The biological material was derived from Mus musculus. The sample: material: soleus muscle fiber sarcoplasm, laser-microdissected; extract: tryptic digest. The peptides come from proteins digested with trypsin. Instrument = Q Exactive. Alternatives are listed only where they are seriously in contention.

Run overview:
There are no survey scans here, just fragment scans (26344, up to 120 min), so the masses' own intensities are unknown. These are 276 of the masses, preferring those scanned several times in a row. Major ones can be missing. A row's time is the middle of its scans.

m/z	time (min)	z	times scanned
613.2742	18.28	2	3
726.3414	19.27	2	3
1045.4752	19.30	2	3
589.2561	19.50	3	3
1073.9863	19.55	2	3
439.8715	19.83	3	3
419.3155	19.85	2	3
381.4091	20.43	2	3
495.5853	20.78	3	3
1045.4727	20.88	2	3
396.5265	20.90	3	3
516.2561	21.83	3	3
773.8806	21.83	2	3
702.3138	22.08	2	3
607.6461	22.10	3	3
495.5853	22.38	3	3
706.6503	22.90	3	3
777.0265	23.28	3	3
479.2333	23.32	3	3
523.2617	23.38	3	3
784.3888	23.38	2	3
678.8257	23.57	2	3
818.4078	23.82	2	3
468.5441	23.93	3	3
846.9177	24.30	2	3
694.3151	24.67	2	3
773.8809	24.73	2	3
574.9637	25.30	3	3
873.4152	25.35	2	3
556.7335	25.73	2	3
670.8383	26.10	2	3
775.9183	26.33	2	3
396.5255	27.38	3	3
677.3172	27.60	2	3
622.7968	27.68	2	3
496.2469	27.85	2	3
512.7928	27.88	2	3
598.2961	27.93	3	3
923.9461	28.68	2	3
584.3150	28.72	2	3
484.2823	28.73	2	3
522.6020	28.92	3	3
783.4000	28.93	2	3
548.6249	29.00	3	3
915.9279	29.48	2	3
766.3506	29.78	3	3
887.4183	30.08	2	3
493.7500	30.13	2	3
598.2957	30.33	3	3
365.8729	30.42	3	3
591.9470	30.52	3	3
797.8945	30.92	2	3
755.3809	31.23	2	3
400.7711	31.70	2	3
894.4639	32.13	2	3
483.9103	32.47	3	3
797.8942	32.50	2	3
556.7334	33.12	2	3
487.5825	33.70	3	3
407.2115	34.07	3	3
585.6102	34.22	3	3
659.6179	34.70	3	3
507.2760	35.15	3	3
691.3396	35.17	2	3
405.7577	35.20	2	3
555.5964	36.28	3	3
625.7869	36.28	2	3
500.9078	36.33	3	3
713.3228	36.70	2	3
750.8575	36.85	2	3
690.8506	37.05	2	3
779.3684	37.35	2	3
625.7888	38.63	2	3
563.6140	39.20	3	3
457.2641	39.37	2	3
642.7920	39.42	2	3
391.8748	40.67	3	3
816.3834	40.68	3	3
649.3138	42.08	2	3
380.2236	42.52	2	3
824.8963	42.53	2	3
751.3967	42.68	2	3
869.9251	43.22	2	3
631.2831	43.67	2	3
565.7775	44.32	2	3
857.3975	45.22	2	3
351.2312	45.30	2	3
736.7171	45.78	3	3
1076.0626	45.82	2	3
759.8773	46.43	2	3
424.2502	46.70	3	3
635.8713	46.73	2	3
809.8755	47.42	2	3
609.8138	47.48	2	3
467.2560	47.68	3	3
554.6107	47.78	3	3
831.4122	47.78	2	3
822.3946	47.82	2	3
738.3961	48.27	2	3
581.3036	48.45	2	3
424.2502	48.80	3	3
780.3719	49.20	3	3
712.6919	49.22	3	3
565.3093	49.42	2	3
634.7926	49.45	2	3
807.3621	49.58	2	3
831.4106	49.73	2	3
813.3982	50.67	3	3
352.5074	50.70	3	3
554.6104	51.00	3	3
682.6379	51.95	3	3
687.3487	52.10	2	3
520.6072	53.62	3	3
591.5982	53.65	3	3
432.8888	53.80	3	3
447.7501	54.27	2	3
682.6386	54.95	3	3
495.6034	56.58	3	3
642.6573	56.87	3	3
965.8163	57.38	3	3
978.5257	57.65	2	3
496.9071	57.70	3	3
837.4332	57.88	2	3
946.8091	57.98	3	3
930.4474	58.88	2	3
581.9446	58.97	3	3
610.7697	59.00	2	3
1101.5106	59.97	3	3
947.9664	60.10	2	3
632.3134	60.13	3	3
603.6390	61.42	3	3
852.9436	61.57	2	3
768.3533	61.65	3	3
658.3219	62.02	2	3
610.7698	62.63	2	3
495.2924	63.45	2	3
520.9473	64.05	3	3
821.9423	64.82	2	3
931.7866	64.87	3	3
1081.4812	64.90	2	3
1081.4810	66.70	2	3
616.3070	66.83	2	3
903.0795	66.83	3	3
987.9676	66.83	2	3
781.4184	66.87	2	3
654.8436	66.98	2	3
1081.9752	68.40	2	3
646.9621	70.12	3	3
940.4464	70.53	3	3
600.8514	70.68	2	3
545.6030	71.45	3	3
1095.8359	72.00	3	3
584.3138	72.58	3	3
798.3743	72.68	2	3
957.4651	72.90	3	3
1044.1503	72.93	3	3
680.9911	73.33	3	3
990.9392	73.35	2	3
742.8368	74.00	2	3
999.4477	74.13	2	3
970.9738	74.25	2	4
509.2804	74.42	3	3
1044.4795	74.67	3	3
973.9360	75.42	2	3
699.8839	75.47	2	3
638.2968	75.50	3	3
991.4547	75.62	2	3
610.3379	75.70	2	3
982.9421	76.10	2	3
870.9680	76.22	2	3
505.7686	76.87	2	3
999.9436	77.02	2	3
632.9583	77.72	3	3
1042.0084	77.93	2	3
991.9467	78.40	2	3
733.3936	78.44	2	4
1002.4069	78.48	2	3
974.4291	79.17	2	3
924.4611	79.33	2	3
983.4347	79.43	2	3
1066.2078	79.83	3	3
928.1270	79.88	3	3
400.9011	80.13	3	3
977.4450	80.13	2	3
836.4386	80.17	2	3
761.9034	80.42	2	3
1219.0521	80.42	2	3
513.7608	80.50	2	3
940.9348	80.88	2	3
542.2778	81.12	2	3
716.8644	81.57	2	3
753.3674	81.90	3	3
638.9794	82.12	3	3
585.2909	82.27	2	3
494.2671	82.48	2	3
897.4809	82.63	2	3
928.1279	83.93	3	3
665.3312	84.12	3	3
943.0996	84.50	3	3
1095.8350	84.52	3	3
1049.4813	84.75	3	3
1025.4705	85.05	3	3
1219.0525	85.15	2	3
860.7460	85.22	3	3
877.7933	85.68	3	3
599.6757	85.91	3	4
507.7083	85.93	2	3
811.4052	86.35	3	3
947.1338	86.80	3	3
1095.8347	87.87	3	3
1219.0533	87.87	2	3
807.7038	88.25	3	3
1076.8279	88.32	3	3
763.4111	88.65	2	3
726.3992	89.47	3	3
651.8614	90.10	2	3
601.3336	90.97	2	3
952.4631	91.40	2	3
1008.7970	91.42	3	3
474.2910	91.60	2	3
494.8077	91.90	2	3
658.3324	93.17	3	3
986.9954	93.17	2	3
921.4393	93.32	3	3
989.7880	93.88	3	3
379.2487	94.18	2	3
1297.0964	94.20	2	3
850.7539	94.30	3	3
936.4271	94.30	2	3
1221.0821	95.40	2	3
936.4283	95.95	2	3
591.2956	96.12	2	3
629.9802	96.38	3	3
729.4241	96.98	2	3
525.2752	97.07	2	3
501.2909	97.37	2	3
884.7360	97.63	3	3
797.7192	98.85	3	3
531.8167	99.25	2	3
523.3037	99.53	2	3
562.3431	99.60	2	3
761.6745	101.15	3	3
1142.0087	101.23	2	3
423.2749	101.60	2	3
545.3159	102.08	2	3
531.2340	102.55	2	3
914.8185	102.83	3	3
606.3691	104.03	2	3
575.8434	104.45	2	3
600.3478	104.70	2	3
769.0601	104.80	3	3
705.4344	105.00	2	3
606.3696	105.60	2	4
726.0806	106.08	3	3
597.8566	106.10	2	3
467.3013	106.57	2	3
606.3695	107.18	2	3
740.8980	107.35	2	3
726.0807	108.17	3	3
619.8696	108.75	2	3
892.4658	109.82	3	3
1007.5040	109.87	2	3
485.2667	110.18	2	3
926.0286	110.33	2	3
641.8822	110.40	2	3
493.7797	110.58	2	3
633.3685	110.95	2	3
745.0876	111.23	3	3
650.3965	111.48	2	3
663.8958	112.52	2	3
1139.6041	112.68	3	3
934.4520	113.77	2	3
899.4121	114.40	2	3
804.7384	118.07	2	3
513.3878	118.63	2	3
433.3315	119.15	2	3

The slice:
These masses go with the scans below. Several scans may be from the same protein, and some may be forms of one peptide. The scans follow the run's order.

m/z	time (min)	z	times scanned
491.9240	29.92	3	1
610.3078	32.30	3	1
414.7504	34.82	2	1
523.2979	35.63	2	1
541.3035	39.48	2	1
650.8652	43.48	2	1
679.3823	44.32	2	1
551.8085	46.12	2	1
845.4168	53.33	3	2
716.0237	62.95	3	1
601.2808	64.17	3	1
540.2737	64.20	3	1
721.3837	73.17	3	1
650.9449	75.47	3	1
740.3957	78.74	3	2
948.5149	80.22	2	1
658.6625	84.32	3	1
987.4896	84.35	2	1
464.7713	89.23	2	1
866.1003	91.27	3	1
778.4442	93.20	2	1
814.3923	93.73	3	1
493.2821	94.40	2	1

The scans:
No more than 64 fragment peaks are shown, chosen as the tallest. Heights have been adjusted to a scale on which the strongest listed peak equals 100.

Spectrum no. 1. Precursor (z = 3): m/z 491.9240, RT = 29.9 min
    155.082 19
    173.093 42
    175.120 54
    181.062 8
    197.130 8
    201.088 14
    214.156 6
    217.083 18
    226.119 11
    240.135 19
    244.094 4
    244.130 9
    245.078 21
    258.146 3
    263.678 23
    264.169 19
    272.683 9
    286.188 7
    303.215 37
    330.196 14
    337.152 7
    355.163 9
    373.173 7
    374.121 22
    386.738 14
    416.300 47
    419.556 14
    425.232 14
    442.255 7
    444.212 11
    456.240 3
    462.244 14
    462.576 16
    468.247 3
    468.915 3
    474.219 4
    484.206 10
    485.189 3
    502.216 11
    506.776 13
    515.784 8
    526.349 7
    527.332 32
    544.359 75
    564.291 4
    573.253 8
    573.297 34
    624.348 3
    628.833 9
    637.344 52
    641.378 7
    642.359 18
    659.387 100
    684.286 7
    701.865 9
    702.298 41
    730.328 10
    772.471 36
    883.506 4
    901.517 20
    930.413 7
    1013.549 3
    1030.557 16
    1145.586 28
Leading candidate: EAKDT[Formyl]LKDAEGLR (35%); else none of these (65%)
Identified fragments:
175.120  y1
901.517  y8
1030.557  y9
515.784  y9++
1145.586  y10
573.297  y10++
637.344  y11++
425.232  y11+++
201.088  b2
444.212  b4
573.253  b5
883.506  y8-H2O
442.255  y8-H2O++
506.776  y9-H2O++
564.291  y10-H2O++
628.833  y11-NH3++
173.093  a2
355.163  internal-KDT[Formyl]-H2O
373.173  internal-KDT[Formyl]

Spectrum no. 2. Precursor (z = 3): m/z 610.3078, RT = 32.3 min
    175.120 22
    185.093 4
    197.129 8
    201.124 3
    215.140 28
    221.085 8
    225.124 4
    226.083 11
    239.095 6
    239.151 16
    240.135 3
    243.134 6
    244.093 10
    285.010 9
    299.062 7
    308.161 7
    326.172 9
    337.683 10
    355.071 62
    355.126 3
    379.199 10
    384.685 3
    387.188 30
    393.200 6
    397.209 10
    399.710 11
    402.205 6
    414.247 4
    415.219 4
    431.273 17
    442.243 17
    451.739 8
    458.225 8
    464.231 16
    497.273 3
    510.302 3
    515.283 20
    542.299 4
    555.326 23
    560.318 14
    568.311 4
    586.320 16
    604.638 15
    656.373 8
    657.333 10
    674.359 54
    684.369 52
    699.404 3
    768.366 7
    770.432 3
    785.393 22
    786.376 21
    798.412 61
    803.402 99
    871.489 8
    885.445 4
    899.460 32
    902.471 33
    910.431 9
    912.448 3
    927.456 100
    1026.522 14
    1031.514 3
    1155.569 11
Leading candidate: [Carbamidomethyl]-VRELENEVENEQKR (50%); else VRE[Carbamidomethyl]LENEVENEQKR (25%); else none of these (25%)
The fragments leave the site open.
Identified fragments (best match):
175.120  y1
431.273  y3
560.318  y4
674.359  y5
337.683  y5++
803.402  y6
402.205  y6++
902.471  y7
451.739  y7++
1031.514  y8
442.243  b3
555.326  b4
684.369  b5
798.412  b6
399.710  b6++
927.456  b7
464.231  b7++
1026.522  b8
1155.569  b9
657.333  y5-NH3
785.393  y6-H2O
786.376  y6-NH3
393.200  y6-H2O++
885.445  y7-NH3
910.431  b7-NH3
414.247  a3
656.373  a5
899.460  a7
604.638  prec-NH3+++
215.140  internal-EL-CO
225.124  internal-EL-H2O
226.083  internal-EN-H2O
243.134  internal-EL
244.093  internal-EN

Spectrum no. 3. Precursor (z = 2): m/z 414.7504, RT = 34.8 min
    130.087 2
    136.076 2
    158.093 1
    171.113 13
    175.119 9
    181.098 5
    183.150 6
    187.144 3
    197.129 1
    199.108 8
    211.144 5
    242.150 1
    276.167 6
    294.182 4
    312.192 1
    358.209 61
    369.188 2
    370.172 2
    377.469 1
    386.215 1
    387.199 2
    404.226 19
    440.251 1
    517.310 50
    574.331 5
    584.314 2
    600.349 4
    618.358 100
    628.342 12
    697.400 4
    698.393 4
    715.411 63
Leading candidate: IPTLQTR (99%)
Identified fragments:
175.119  y1
276.167  y2
404.226  y3
517.310  y4
618.358  y5
715.411  y6
358.209  y6++
211.144  b2
312.192  b3
158.093  y1-NH3
386.215  y3-H2O
387.199  y3-NH3
600.349  y5-H2O
697.400  y6-H2O
294.182  b3-H2O
183.150  a2
171.113  internal-PT-CO
181.098  internal-PT-H2O
199.108  internal-PT
242.150  internal-LQ
440.251  internal-PTLQ

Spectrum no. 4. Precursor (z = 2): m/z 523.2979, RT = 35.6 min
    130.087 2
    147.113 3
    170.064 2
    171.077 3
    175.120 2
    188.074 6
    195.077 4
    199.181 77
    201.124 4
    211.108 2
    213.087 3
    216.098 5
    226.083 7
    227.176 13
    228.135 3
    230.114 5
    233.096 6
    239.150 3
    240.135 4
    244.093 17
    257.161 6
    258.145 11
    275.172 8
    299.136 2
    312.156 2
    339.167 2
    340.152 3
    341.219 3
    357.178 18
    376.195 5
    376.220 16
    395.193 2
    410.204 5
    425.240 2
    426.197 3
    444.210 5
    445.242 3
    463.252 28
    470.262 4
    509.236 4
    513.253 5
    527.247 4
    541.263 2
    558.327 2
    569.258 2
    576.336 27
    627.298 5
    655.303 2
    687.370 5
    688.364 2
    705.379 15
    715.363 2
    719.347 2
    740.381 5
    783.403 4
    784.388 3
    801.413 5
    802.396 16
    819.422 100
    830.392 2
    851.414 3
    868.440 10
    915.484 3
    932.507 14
Leading candidate: LINELSTQK (99%)
Identified fragments:
147.113  y1
275.172  y2
376.220  y3
463.252  y4
576.336  y5
705.379  y6
819.422  y7
932.507  y8
227.176  b2
341.219  b3
470.262  b4
130.087  y1-NH3
257.161  y2-H2O
258.145  y2-NH3
445.242  y4-H2O
558.327  y5-H2O
687.370  y6-H2O
801.413  y7-H2O
802.396  y7-NH3
915.484  y8-NH3
199.181  a2
201.124  internal-LS
216.098  internal-NE-CO
226.083  internal-NE-H2O
228.135  internal-IN
230.114  internal-TQ
244.093  internal-NE
339.167  internal-INE-H2O
357.178  internal-INE
444.210  internal-NELS

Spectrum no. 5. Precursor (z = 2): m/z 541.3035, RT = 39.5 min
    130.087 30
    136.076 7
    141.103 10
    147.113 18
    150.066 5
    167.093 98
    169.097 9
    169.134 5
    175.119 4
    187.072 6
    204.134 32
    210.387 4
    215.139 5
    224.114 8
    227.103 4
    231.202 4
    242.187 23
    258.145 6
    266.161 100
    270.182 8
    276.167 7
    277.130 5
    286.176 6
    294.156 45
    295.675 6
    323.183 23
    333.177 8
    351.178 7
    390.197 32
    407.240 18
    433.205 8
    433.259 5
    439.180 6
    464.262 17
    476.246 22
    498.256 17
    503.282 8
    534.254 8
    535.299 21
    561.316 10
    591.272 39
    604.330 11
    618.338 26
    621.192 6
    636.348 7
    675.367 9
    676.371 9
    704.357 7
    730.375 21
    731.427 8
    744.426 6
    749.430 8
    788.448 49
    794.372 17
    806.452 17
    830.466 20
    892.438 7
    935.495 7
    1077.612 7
Leading candidate: H[Carbamidomethyl]VGVISVEGK (35%); else [Carbamidomethyl]-HVGVISVEGK (15%); else none of these (50%)
The fragments leave the site open.
Identified fragments (best match):
147.113  y1
204.134  y2
333.177  y3
731.427  y7
788.448  y8
294.156  b2
351.178  b3
749.430  b7
935.495  b9
130.087  y1-NH3
167.093  a1
266.161  a2
323.183  a3
187.072  internal-EG
270.182  internal-GVI

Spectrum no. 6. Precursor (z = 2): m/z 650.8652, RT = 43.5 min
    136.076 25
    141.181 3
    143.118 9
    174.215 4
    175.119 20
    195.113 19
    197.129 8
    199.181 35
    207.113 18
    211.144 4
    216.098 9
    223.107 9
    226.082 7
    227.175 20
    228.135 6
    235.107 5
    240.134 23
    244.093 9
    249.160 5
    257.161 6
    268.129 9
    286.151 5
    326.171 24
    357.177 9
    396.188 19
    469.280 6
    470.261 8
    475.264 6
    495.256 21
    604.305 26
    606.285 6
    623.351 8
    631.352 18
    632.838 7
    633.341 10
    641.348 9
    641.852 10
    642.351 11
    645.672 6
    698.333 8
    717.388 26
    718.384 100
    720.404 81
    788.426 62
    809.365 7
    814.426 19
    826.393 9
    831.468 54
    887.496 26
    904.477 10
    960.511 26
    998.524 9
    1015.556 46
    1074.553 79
Compared with scan 4, the neutral mass is about 255.13 Da heavier. Shared peaks include scan 4's b2 and b4. Shifted by that mass: that scan's y3 to 631.352 (y5 here), y4 to 718.384 (y6 here), y5 to 831.468 (y7 here), y6 to 960.511 (y8 here), y7 to 1074.553 (y9 here).
Leading candidate: LINELSTQK[Formyl]AR (90%)
Identified fragments:
175.119  y1
631.352  y5
718.384  y6
831.468  y7
960.511  y8
1074.553  y9
227.175  b2
470.261  b4
199.181  a2
642.351  prec-NH3++
357.177  internal-INE

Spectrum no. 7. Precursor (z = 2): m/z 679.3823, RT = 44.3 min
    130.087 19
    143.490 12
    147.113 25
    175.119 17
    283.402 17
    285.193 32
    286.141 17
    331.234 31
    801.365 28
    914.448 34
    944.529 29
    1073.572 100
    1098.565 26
Leading candidate: KK[Formyl]EEEELIALK (40%); else K[Formyl]KEEEELIALK (35%); else [Formyl]-KKEEEELIALK (15%)
The fragments leave the site open.
Identified fragments (best match):
147.113  y1
331.234  y3
944.529  y8
1073.572  y9
285.193  b2
801.365  b6
914.448  b7
1098.565  b9
130.087  y1-NH3
286.141  internal-K[Formyl]E

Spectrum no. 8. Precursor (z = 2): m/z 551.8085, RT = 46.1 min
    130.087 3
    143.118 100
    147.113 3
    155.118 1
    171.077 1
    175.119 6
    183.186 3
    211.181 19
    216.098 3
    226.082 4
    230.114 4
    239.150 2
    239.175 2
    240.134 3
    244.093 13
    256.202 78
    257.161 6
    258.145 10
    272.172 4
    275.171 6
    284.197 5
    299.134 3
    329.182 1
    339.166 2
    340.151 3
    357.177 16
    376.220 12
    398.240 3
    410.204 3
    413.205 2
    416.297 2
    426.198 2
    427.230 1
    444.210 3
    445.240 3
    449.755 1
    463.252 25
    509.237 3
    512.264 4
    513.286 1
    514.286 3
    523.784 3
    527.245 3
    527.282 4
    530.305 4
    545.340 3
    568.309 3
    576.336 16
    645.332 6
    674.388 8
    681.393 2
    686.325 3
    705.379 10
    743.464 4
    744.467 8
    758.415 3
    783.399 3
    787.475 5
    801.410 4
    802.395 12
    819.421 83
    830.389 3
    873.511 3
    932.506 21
Compared with scan 4, this peptide measures about 57.02 Da heavier. Recurring here: that scan's y1, y2, y3, y4, y5, y6, y7 and y8. Moved by the same mass: that scan's b2 to 284.197, b3 to 398.240, b4 to 527.282.
Leading candidate: [Carbamidomethyl]-LINELSTQK (85%); else none of these (15%)
Identified fragments:
147.113  y1
275.171  y2
376.220  y3
463.252  y4
576.336  y5
705.379  y6
819.421  y7
932.506  y8
284.197  b2
398.240  b3
527.282  b4
130.087  y1-NH3
257.161  y2-H2O
258.145  y2-NH3
445.240  y4-H2O
801.410  y7-H2O
802.395  y7-NH3
143.118  a1
256.202  a2
216.098  internal-NE-CO
226.082  internal-NE-H2O
230.114  internal-TQ
244.093  internal-NE
339.166  internal-INE-H2O
357.177  internal-INE
444.210  internal-NELS

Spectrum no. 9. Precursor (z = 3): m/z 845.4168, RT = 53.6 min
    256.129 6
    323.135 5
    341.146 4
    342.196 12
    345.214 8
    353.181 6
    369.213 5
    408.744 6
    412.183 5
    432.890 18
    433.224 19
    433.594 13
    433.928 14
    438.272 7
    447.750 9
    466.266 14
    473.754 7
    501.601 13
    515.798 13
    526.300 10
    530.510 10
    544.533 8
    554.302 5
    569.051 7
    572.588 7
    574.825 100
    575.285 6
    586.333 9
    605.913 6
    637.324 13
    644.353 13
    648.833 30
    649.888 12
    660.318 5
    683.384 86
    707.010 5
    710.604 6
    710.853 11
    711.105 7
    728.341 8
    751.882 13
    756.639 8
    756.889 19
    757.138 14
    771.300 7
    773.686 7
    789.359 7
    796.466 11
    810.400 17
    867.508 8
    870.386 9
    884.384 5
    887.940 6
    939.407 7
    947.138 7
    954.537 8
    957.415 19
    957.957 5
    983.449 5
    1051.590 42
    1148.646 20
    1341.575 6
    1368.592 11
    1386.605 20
Leading candidate: EAGTAPAKEEDEASPPSALPPGLGSR (90%)
Identified fragments:
586.333  y6
683.384  y7
342.196  y7++
796.466  y8
867.508  y9
954.537  y10
1051.590  y11
526.300  y11++
1148.646  y12
574.825  y12++
1386.605  b14
341.146  b4-H2O
412.183  b5-H2O
1368.592  b14-H2O
256.129  internal-ASP
353.181  internal-ASPP
369.213  internal-PSAL
466.266  internal-PPSAL

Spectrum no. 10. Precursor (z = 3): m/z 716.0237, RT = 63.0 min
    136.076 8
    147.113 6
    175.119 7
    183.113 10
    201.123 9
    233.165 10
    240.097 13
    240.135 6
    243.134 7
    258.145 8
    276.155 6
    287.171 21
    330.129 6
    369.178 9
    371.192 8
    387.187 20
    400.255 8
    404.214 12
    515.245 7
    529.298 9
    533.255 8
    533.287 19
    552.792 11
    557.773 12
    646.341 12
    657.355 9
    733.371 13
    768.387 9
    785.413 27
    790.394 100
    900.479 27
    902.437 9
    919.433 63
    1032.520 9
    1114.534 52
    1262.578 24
Leading candidate: [Carbamidomethyl]-TKLEQQVDDLEGSLEQEK (70%); else none of these (30%)
Identified fragments:
147.113  y1
276.155  y2
404.214  y3
533.255  y4
646.341  y5
733.371  y6
790.394  y7
919.433  y8
1032.520  y9
1262.578  y11
287.171  b2
400.255  b3
529.298  b4
657.355  b5
785.413  b6
1114.534  b9
557.773  b9++
258.145  y2-H2O
387.187  y3-NH3
515.245  y4-H2O
768.387  b6-NH3
183.113  internal-SL-H2O
201.123  internal-SL
243.134  internal-LE
330.129  internal-VDD
371.192  internal-LEQ

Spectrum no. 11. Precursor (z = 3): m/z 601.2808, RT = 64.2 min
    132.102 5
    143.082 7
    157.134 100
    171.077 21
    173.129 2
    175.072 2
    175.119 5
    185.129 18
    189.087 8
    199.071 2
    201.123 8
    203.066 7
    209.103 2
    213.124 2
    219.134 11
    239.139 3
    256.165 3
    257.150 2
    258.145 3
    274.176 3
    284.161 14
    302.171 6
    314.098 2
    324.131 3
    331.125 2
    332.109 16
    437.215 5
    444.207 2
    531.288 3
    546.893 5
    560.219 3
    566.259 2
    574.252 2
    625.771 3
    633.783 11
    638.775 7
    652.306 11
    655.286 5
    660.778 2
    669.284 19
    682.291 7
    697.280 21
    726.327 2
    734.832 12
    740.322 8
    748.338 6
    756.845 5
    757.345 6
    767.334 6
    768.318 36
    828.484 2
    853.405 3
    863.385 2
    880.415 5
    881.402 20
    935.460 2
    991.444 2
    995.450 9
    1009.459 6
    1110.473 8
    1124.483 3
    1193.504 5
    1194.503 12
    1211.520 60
Leading candidate: none found

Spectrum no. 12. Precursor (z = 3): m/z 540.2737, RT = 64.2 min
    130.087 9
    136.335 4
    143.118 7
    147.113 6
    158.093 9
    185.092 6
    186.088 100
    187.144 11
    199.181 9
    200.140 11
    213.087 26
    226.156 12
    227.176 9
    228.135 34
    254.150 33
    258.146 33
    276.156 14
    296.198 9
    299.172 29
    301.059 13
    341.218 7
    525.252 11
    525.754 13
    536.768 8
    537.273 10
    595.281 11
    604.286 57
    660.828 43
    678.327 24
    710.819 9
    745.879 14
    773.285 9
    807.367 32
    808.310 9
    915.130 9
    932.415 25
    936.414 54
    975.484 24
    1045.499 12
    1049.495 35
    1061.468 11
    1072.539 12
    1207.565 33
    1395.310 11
Leading candidate: [Carbamidomethyl]-AGLLGTLEEMRDEK (85%); else none of these (15%)
Identified fragments:
147.113  y1
276.156  y2
678.327  y5
807.367  y6
936.414  y7
1049.495  y8
525.252  y8++
1207.565  y10
604.286  y10++
660.828  y11++
745.879  y13++
186.088  b2
299.172  b3
1072.539  b10
130.087  y1-NH3
258.146  y2-H2O
595.281  y10-H2O++
158.093  a2
199.181  internal-LL-CO
227.176  internal-LL
341.218  internal-GLLG
525.754  y8++ isotope

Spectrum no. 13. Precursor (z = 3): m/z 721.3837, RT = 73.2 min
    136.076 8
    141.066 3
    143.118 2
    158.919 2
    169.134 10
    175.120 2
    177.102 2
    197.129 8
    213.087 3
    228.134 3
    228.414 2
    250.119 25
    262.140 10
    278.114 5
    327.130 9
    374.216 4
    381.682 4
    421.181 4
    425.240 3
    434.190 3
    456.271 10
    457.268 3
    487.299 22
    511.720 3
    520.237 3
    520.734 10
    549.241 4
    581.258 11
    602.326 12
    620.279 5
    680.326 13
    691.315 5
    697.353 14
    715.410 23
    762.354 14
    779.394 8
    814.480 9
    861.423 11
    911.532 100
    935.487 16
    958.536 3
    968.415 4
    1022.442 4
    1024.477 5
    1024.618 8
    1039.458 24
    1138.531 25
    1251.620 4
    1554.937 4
Leading candidate: NYPEGHQAAAVLPVLDLAQR (99%)
Identified fragments:
175.120  y1
374.216  y3
487.299  y4
602.326  y5
715.410  y6
814.480  y7
911.532  y8
456.271  y8++
1024.618  y9
278.114  b2
1039.458  b10
520.237  b10++
1138.531  b11
1251.620  b12
1022.442  b10-NH3
511.720  b10-NH3++
250.119  a2
169.134  internal-PV-CO
197.129  internal-PV
421.181  internal-PEGH
425.240  internal-PVLD
549.241  internal-PEGHQ
620.279  internal-PEGHQA
136.076  immonium Y

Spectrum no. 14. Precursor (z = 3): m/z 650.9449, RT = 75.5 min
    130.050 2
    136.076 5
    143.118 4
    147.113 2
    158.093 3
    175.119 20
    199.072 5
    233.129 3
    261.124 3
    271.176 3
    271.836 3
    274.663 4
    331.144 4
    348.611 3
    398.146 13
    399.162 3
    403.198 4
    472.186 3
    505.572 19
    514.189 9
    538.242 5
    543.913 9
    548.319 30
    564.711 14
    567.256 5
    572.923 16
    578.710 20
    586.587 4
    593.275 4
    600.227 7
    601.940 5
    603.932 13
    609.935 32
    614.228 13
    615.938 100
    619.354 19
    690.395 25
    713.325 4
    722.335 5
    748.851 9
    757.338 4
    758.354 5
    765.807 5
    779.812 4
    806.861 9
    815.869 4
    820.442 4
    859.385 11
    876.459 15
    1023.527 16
Leading candidate: no peptide assigned

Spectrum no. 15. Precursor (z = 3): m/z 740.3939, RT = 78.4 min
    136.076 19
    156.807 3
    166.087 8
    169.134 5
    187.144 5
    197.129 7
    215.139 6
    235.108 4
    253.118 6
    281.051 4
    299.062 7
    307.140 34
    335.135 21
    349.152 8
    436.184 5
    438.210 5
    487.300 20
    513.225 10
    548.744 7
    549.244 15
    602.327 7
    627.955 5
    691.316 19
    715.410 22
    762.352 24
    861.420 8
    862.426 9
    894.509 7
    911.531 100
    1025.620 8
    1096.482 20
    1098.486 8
Leading candidate: [Carbamidomethyl]-NYPEGHQAAAVLPVLDLAQR (40%); else none of these (60%)
Identified fragments:
487.300  y4
602.327  y5
715.410  y6
911.531  y8
335.135  b2
513.225  b9++
1096.482  b10
548.744  b10++
307.140  a2
169.134  internal-PV-CO
197.129  internal-PV
549.244  internal-PEGHQ
136.076  immonium Y

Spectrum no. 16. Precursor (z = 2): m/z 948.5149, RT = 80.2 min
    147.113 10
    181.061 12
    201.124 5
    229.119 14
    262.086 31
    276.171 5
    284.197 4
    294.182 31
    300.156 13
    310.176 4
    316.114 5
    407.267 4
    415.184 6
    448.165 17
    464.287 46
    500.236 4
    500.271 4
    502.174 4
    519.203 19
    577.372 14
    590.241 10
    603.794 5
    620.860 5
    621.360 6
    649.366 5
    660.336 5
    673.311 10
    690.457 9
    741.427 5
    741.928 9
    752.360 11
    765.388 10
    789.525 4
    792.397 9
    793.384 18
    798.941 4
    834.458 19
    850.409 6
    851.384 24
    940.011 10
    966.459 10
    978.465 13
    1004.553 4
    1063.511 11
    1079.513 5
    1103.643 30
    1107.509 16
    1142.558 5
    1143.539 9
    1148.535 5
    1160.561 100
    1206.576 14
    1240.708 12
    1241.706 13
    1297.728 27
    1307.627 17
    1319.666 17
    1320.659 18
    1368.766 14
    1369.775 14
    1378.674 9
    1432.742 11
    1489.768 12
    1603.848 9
Leading candidate: VEADLAGHGQEVLIGLFK (99%)
Identified fragments:
147.113  y1
294.182  y2
407.267  y3
464.287  y4
577.372  y5
690.457  y6
789.525  y7
1103.643  y10
1240.708  y11
620.860  y11++
1297.728  y12
649.366  y12++
1368.766  y13
741.427  y14++
798.941  y15++
834.458  y16++
229.119  b2
300.156  b3
415.184  b4
793.384  b8
850.409  b9
978.465  b10
1107.509  b11
1206.576  b12
603.794  b12++
1319.666  b13
660.336  b13++
1432.742  b14
1489.768  b15
276.171  y2-H2O
201.124  a2
765.388  a8
1079.513  a11
940.011  prec-NH3++
284.197  internal-LIG
316.114  internal-EAD
621.360  y11++ isotope
1241.706  y11 isotope
1320.659  b13 isotope
1369.775  y13 isotope
Apparently also in the isolation window: NM[Oxidation]WAAFPPDVGGNVDYK, charge 2, m/z 948.93; its peaks: b2 262.086, y2 310.176, b3 448.165, b4 519.203, b5 590.241, y7 752.360, y9 966.459, y10 1063.511, y11 1160.561, y12 1307.627, y13 1378.674

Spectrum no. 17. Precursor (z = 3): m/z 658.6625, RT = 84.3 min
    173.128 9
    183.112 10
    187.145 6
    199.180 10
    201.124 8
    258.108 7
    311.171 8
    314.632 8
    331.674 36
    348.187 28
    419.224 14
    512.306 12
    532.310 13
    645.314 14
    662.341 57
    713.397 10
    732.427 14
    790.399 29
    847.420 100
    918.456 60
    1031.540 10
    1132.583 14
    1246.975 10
Leading candidate: GAEEEVQVTLAGGAPWGFR (90%)
Identified fragments:
662.341  y5
331.674  y5++
790.399  y7
847.420  y8
918.456  y9
1031.540  y10
1132.583  y11
258.108  b3
645.314  y5-NH3
173.128  internal-VT-CO
183.112  internal-VT-H2O
201.124  internal-VT

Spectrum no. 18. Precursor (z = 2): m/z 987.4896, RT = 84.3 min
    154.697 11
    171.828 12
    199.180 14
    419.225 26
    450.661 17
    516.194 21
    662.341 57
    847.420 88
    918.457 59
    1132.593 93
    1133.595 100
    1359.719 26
Same neutral mass as scan 17, in a different charge state and at about the same time. Shared peaks include that scan's y5, y8, y9 and y11.
Leading candidate: GAEEEVQVTLAGGAPWGFR (90%)
Identified fragments:
662.341  y5
847.420  y8
918.457  y9
1132.593  y11
1359.719  y13
516.194  b5
1133.595  y11 isotope

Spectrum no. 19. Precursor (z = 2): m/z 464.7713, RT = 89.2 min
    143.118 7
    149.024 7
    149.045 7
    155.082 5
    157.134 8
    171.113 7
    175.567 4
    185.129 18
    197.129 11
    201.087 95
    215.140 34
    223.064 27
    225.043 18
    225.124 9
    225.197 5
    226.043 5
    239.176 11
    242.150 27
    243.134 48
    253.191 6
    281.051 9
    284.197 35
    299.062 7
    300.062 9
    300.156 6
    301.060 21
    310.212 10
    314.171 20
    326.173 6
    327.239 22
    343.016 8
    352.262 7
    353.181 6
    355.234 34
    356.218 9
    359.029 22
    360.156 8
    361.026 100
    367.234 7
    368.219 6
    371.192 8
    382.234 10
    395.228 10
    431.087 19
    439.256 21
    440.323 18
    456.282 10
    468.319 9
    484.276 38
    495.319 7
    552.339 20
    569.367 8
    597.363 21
Leading candidate: LGLALELEA (95%)
Identified fragments:
171.113  b2
284.197  b3
355.234  b4
468.319  b5
597.363  b6
201.087  y2-H2O
314.171  y3-H2O
143.118  a2
327.239  a4
440.323  a5
569.367  a6
242.150  internal-GLA
356.218  internal-LEL

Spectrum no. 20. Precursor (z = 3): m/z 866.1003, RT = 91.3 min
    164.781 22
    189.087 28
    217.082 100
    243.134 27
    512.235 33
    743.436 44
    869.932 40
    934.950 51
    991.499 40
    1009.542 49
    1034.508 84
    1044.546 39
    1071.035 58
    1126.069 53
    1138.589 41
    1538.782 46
Leading candidate: SELQASLEEAEASLEHEEGK[Formyl]ILR (35%); else none of these (65%)
Identified fragments:
743.436  y6
1009.542  y8
1138.589  y9
1538.782  y13
869.932  y15++
1034.508  y18++
217.082  b2
512.235  b5-NH3
189.087  a2
243.134  internal-EL

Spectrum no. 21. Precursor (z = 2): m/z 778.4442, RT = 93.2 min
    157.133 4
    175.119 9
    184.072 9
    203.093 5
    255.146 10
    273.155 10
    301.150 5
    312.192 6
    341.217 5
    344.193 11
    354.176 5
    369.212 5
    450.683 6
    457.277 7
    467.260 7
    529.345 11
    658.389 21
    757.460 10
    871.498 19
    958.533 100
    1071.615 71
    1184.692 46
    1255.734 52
Leading candidate: GSGVALLSNVEQLLR (99%)
Identified fragments:
175.119  y1
529.345  y4
658.389  y5
757.460  y6
871.498  y7
958.533  y8
1071.615  y9
1184.692  y10
1255.734  y11
301.150  b4
184.072  b3-H2O
354.176  b5-H2O
467.260  b6-H2O
273.155  a4
341.217  internal-GVAL

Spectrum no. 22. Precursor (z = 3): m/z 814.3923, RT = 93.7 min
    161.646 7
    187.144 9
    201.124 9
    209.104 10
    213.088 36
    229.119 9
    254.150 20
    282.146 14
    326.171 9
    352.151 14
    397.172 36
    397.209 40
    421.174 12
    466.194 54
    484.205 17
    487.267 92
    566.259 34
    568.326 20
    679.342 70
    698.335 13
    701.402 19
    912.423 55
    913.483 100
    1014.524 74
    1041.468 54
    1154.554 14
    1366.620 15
Leading candidate: AHDLELPALDPDLENDDFFVR (90%)
Identified fragments:
568.326  y4
912.423  y7
1041.468  y8
1154.554  y9
1366.620  y11
209.104  b2
566.259  b5
679.342  b6
326.171  internal-LDP
397.209  internal-PALD

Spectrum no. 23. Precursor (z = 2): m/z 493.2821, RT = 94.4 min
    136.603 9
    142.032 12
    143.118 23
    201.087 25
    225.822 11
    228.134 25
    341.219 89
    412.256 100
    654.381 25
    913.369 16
Against scan 19, this peptide measures about 57.02 Da heavier. Moved by the same mass: that scan's b2 to 228.134, b3 to 341.219, b4 to 412.256, b6 to 654.381.
Leading candidate: [Carbamidomethyl]-LGLALELEA (75%); else none of these (25%)
Identified fragments:
228.134  b2
341.219  b3
412.256  b4
654.381  b6
201.087  y2-H2O
143.118  a1

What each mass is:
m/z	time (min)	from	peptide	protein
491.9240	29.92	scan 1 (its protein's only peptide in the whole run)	EAKDT[Formyl]LKDAEGLR (only a guess)	Xirp2, if the peptide is right (rests on one peptide)
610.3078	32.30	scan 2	[Carbamidomethyl]-VRELENEVENEQKR (only a guess)	Myh4, if the peptide is right
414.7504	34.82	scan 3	IPTLQTR	Tnni1
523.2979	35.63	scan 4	LINELSTQK	Myh4
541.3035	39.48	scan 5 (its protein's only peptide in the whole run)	H[Carbamidomethyl]VGVISVEGK (only a guess)	Klhl8, if the peptide is right (rests on one peptide)
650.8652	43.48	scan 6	LINELSTQK[Formyl]AR	Myh4
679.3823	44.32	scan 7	KK[Formyl]EEEELIALK (site uncertain)	Tnnt1 (or a close relative)
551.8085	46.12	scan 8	[Carbamidomethyl]-LINELSTQK	Myh4
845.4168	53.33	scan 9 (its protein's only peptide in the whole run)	EAGTAPAKEEDEASPPSALPPGLGSR	Mybpc1 (rests on one peptide)
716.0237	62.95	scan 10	[Carbamidomethyl]-TKLEQQVDDLEGSLEQEK (uncertain)	Myh4 (or a close relative), if the peptide is right
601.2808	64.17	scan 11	unknown	-
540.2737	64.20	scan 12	[Carbamidomethyl]-AGLLGTLEEMRDEK	Myh4
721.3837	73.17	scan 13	NYPEGHQAAAVLPVLDLAQR	Ndufv2
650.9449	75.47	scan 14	unknown	-
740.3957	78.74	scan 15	[Carbamidomethyl]-NYPEGHQAAAVLPVLDLAQR (only a guess)	Ndufv2, if the peptide is right
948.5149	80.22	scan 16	VEADLAGHGQEVLIGLFK	Mb
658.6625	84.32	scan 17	GAEEEVQVTLAGGAPWGFR	Synpo2l
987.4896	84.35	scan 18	GAEEEVQVTLAGGAPWGFR	Synpo2l
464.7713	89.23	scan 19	LGLALELEA	Vdac2
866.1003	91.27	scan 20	SELQASLEEAEASLEHEEGK[Formyl]ILR (only a guess)	Myh4, if the peptide is right
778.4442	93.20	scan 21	GSGVALLSNVEQLLR	Tmem38a
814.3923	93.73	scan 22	AHDLELPALDPDLENDDFFVR	Lmo7
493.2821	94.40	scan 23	[Carbamidomethyl]-LGLALELEA (uncertain)	Vdac2, if the peptide is right

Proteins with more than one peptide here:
- Scans 4, 6, 8 and 12: 3 peptides of Myosin-4 (Myh4, Q5SX39). These scans cover residues 771-784 and 1273-1283 of its 1939 residues. Scans 2, 10 and 20 may belong here too.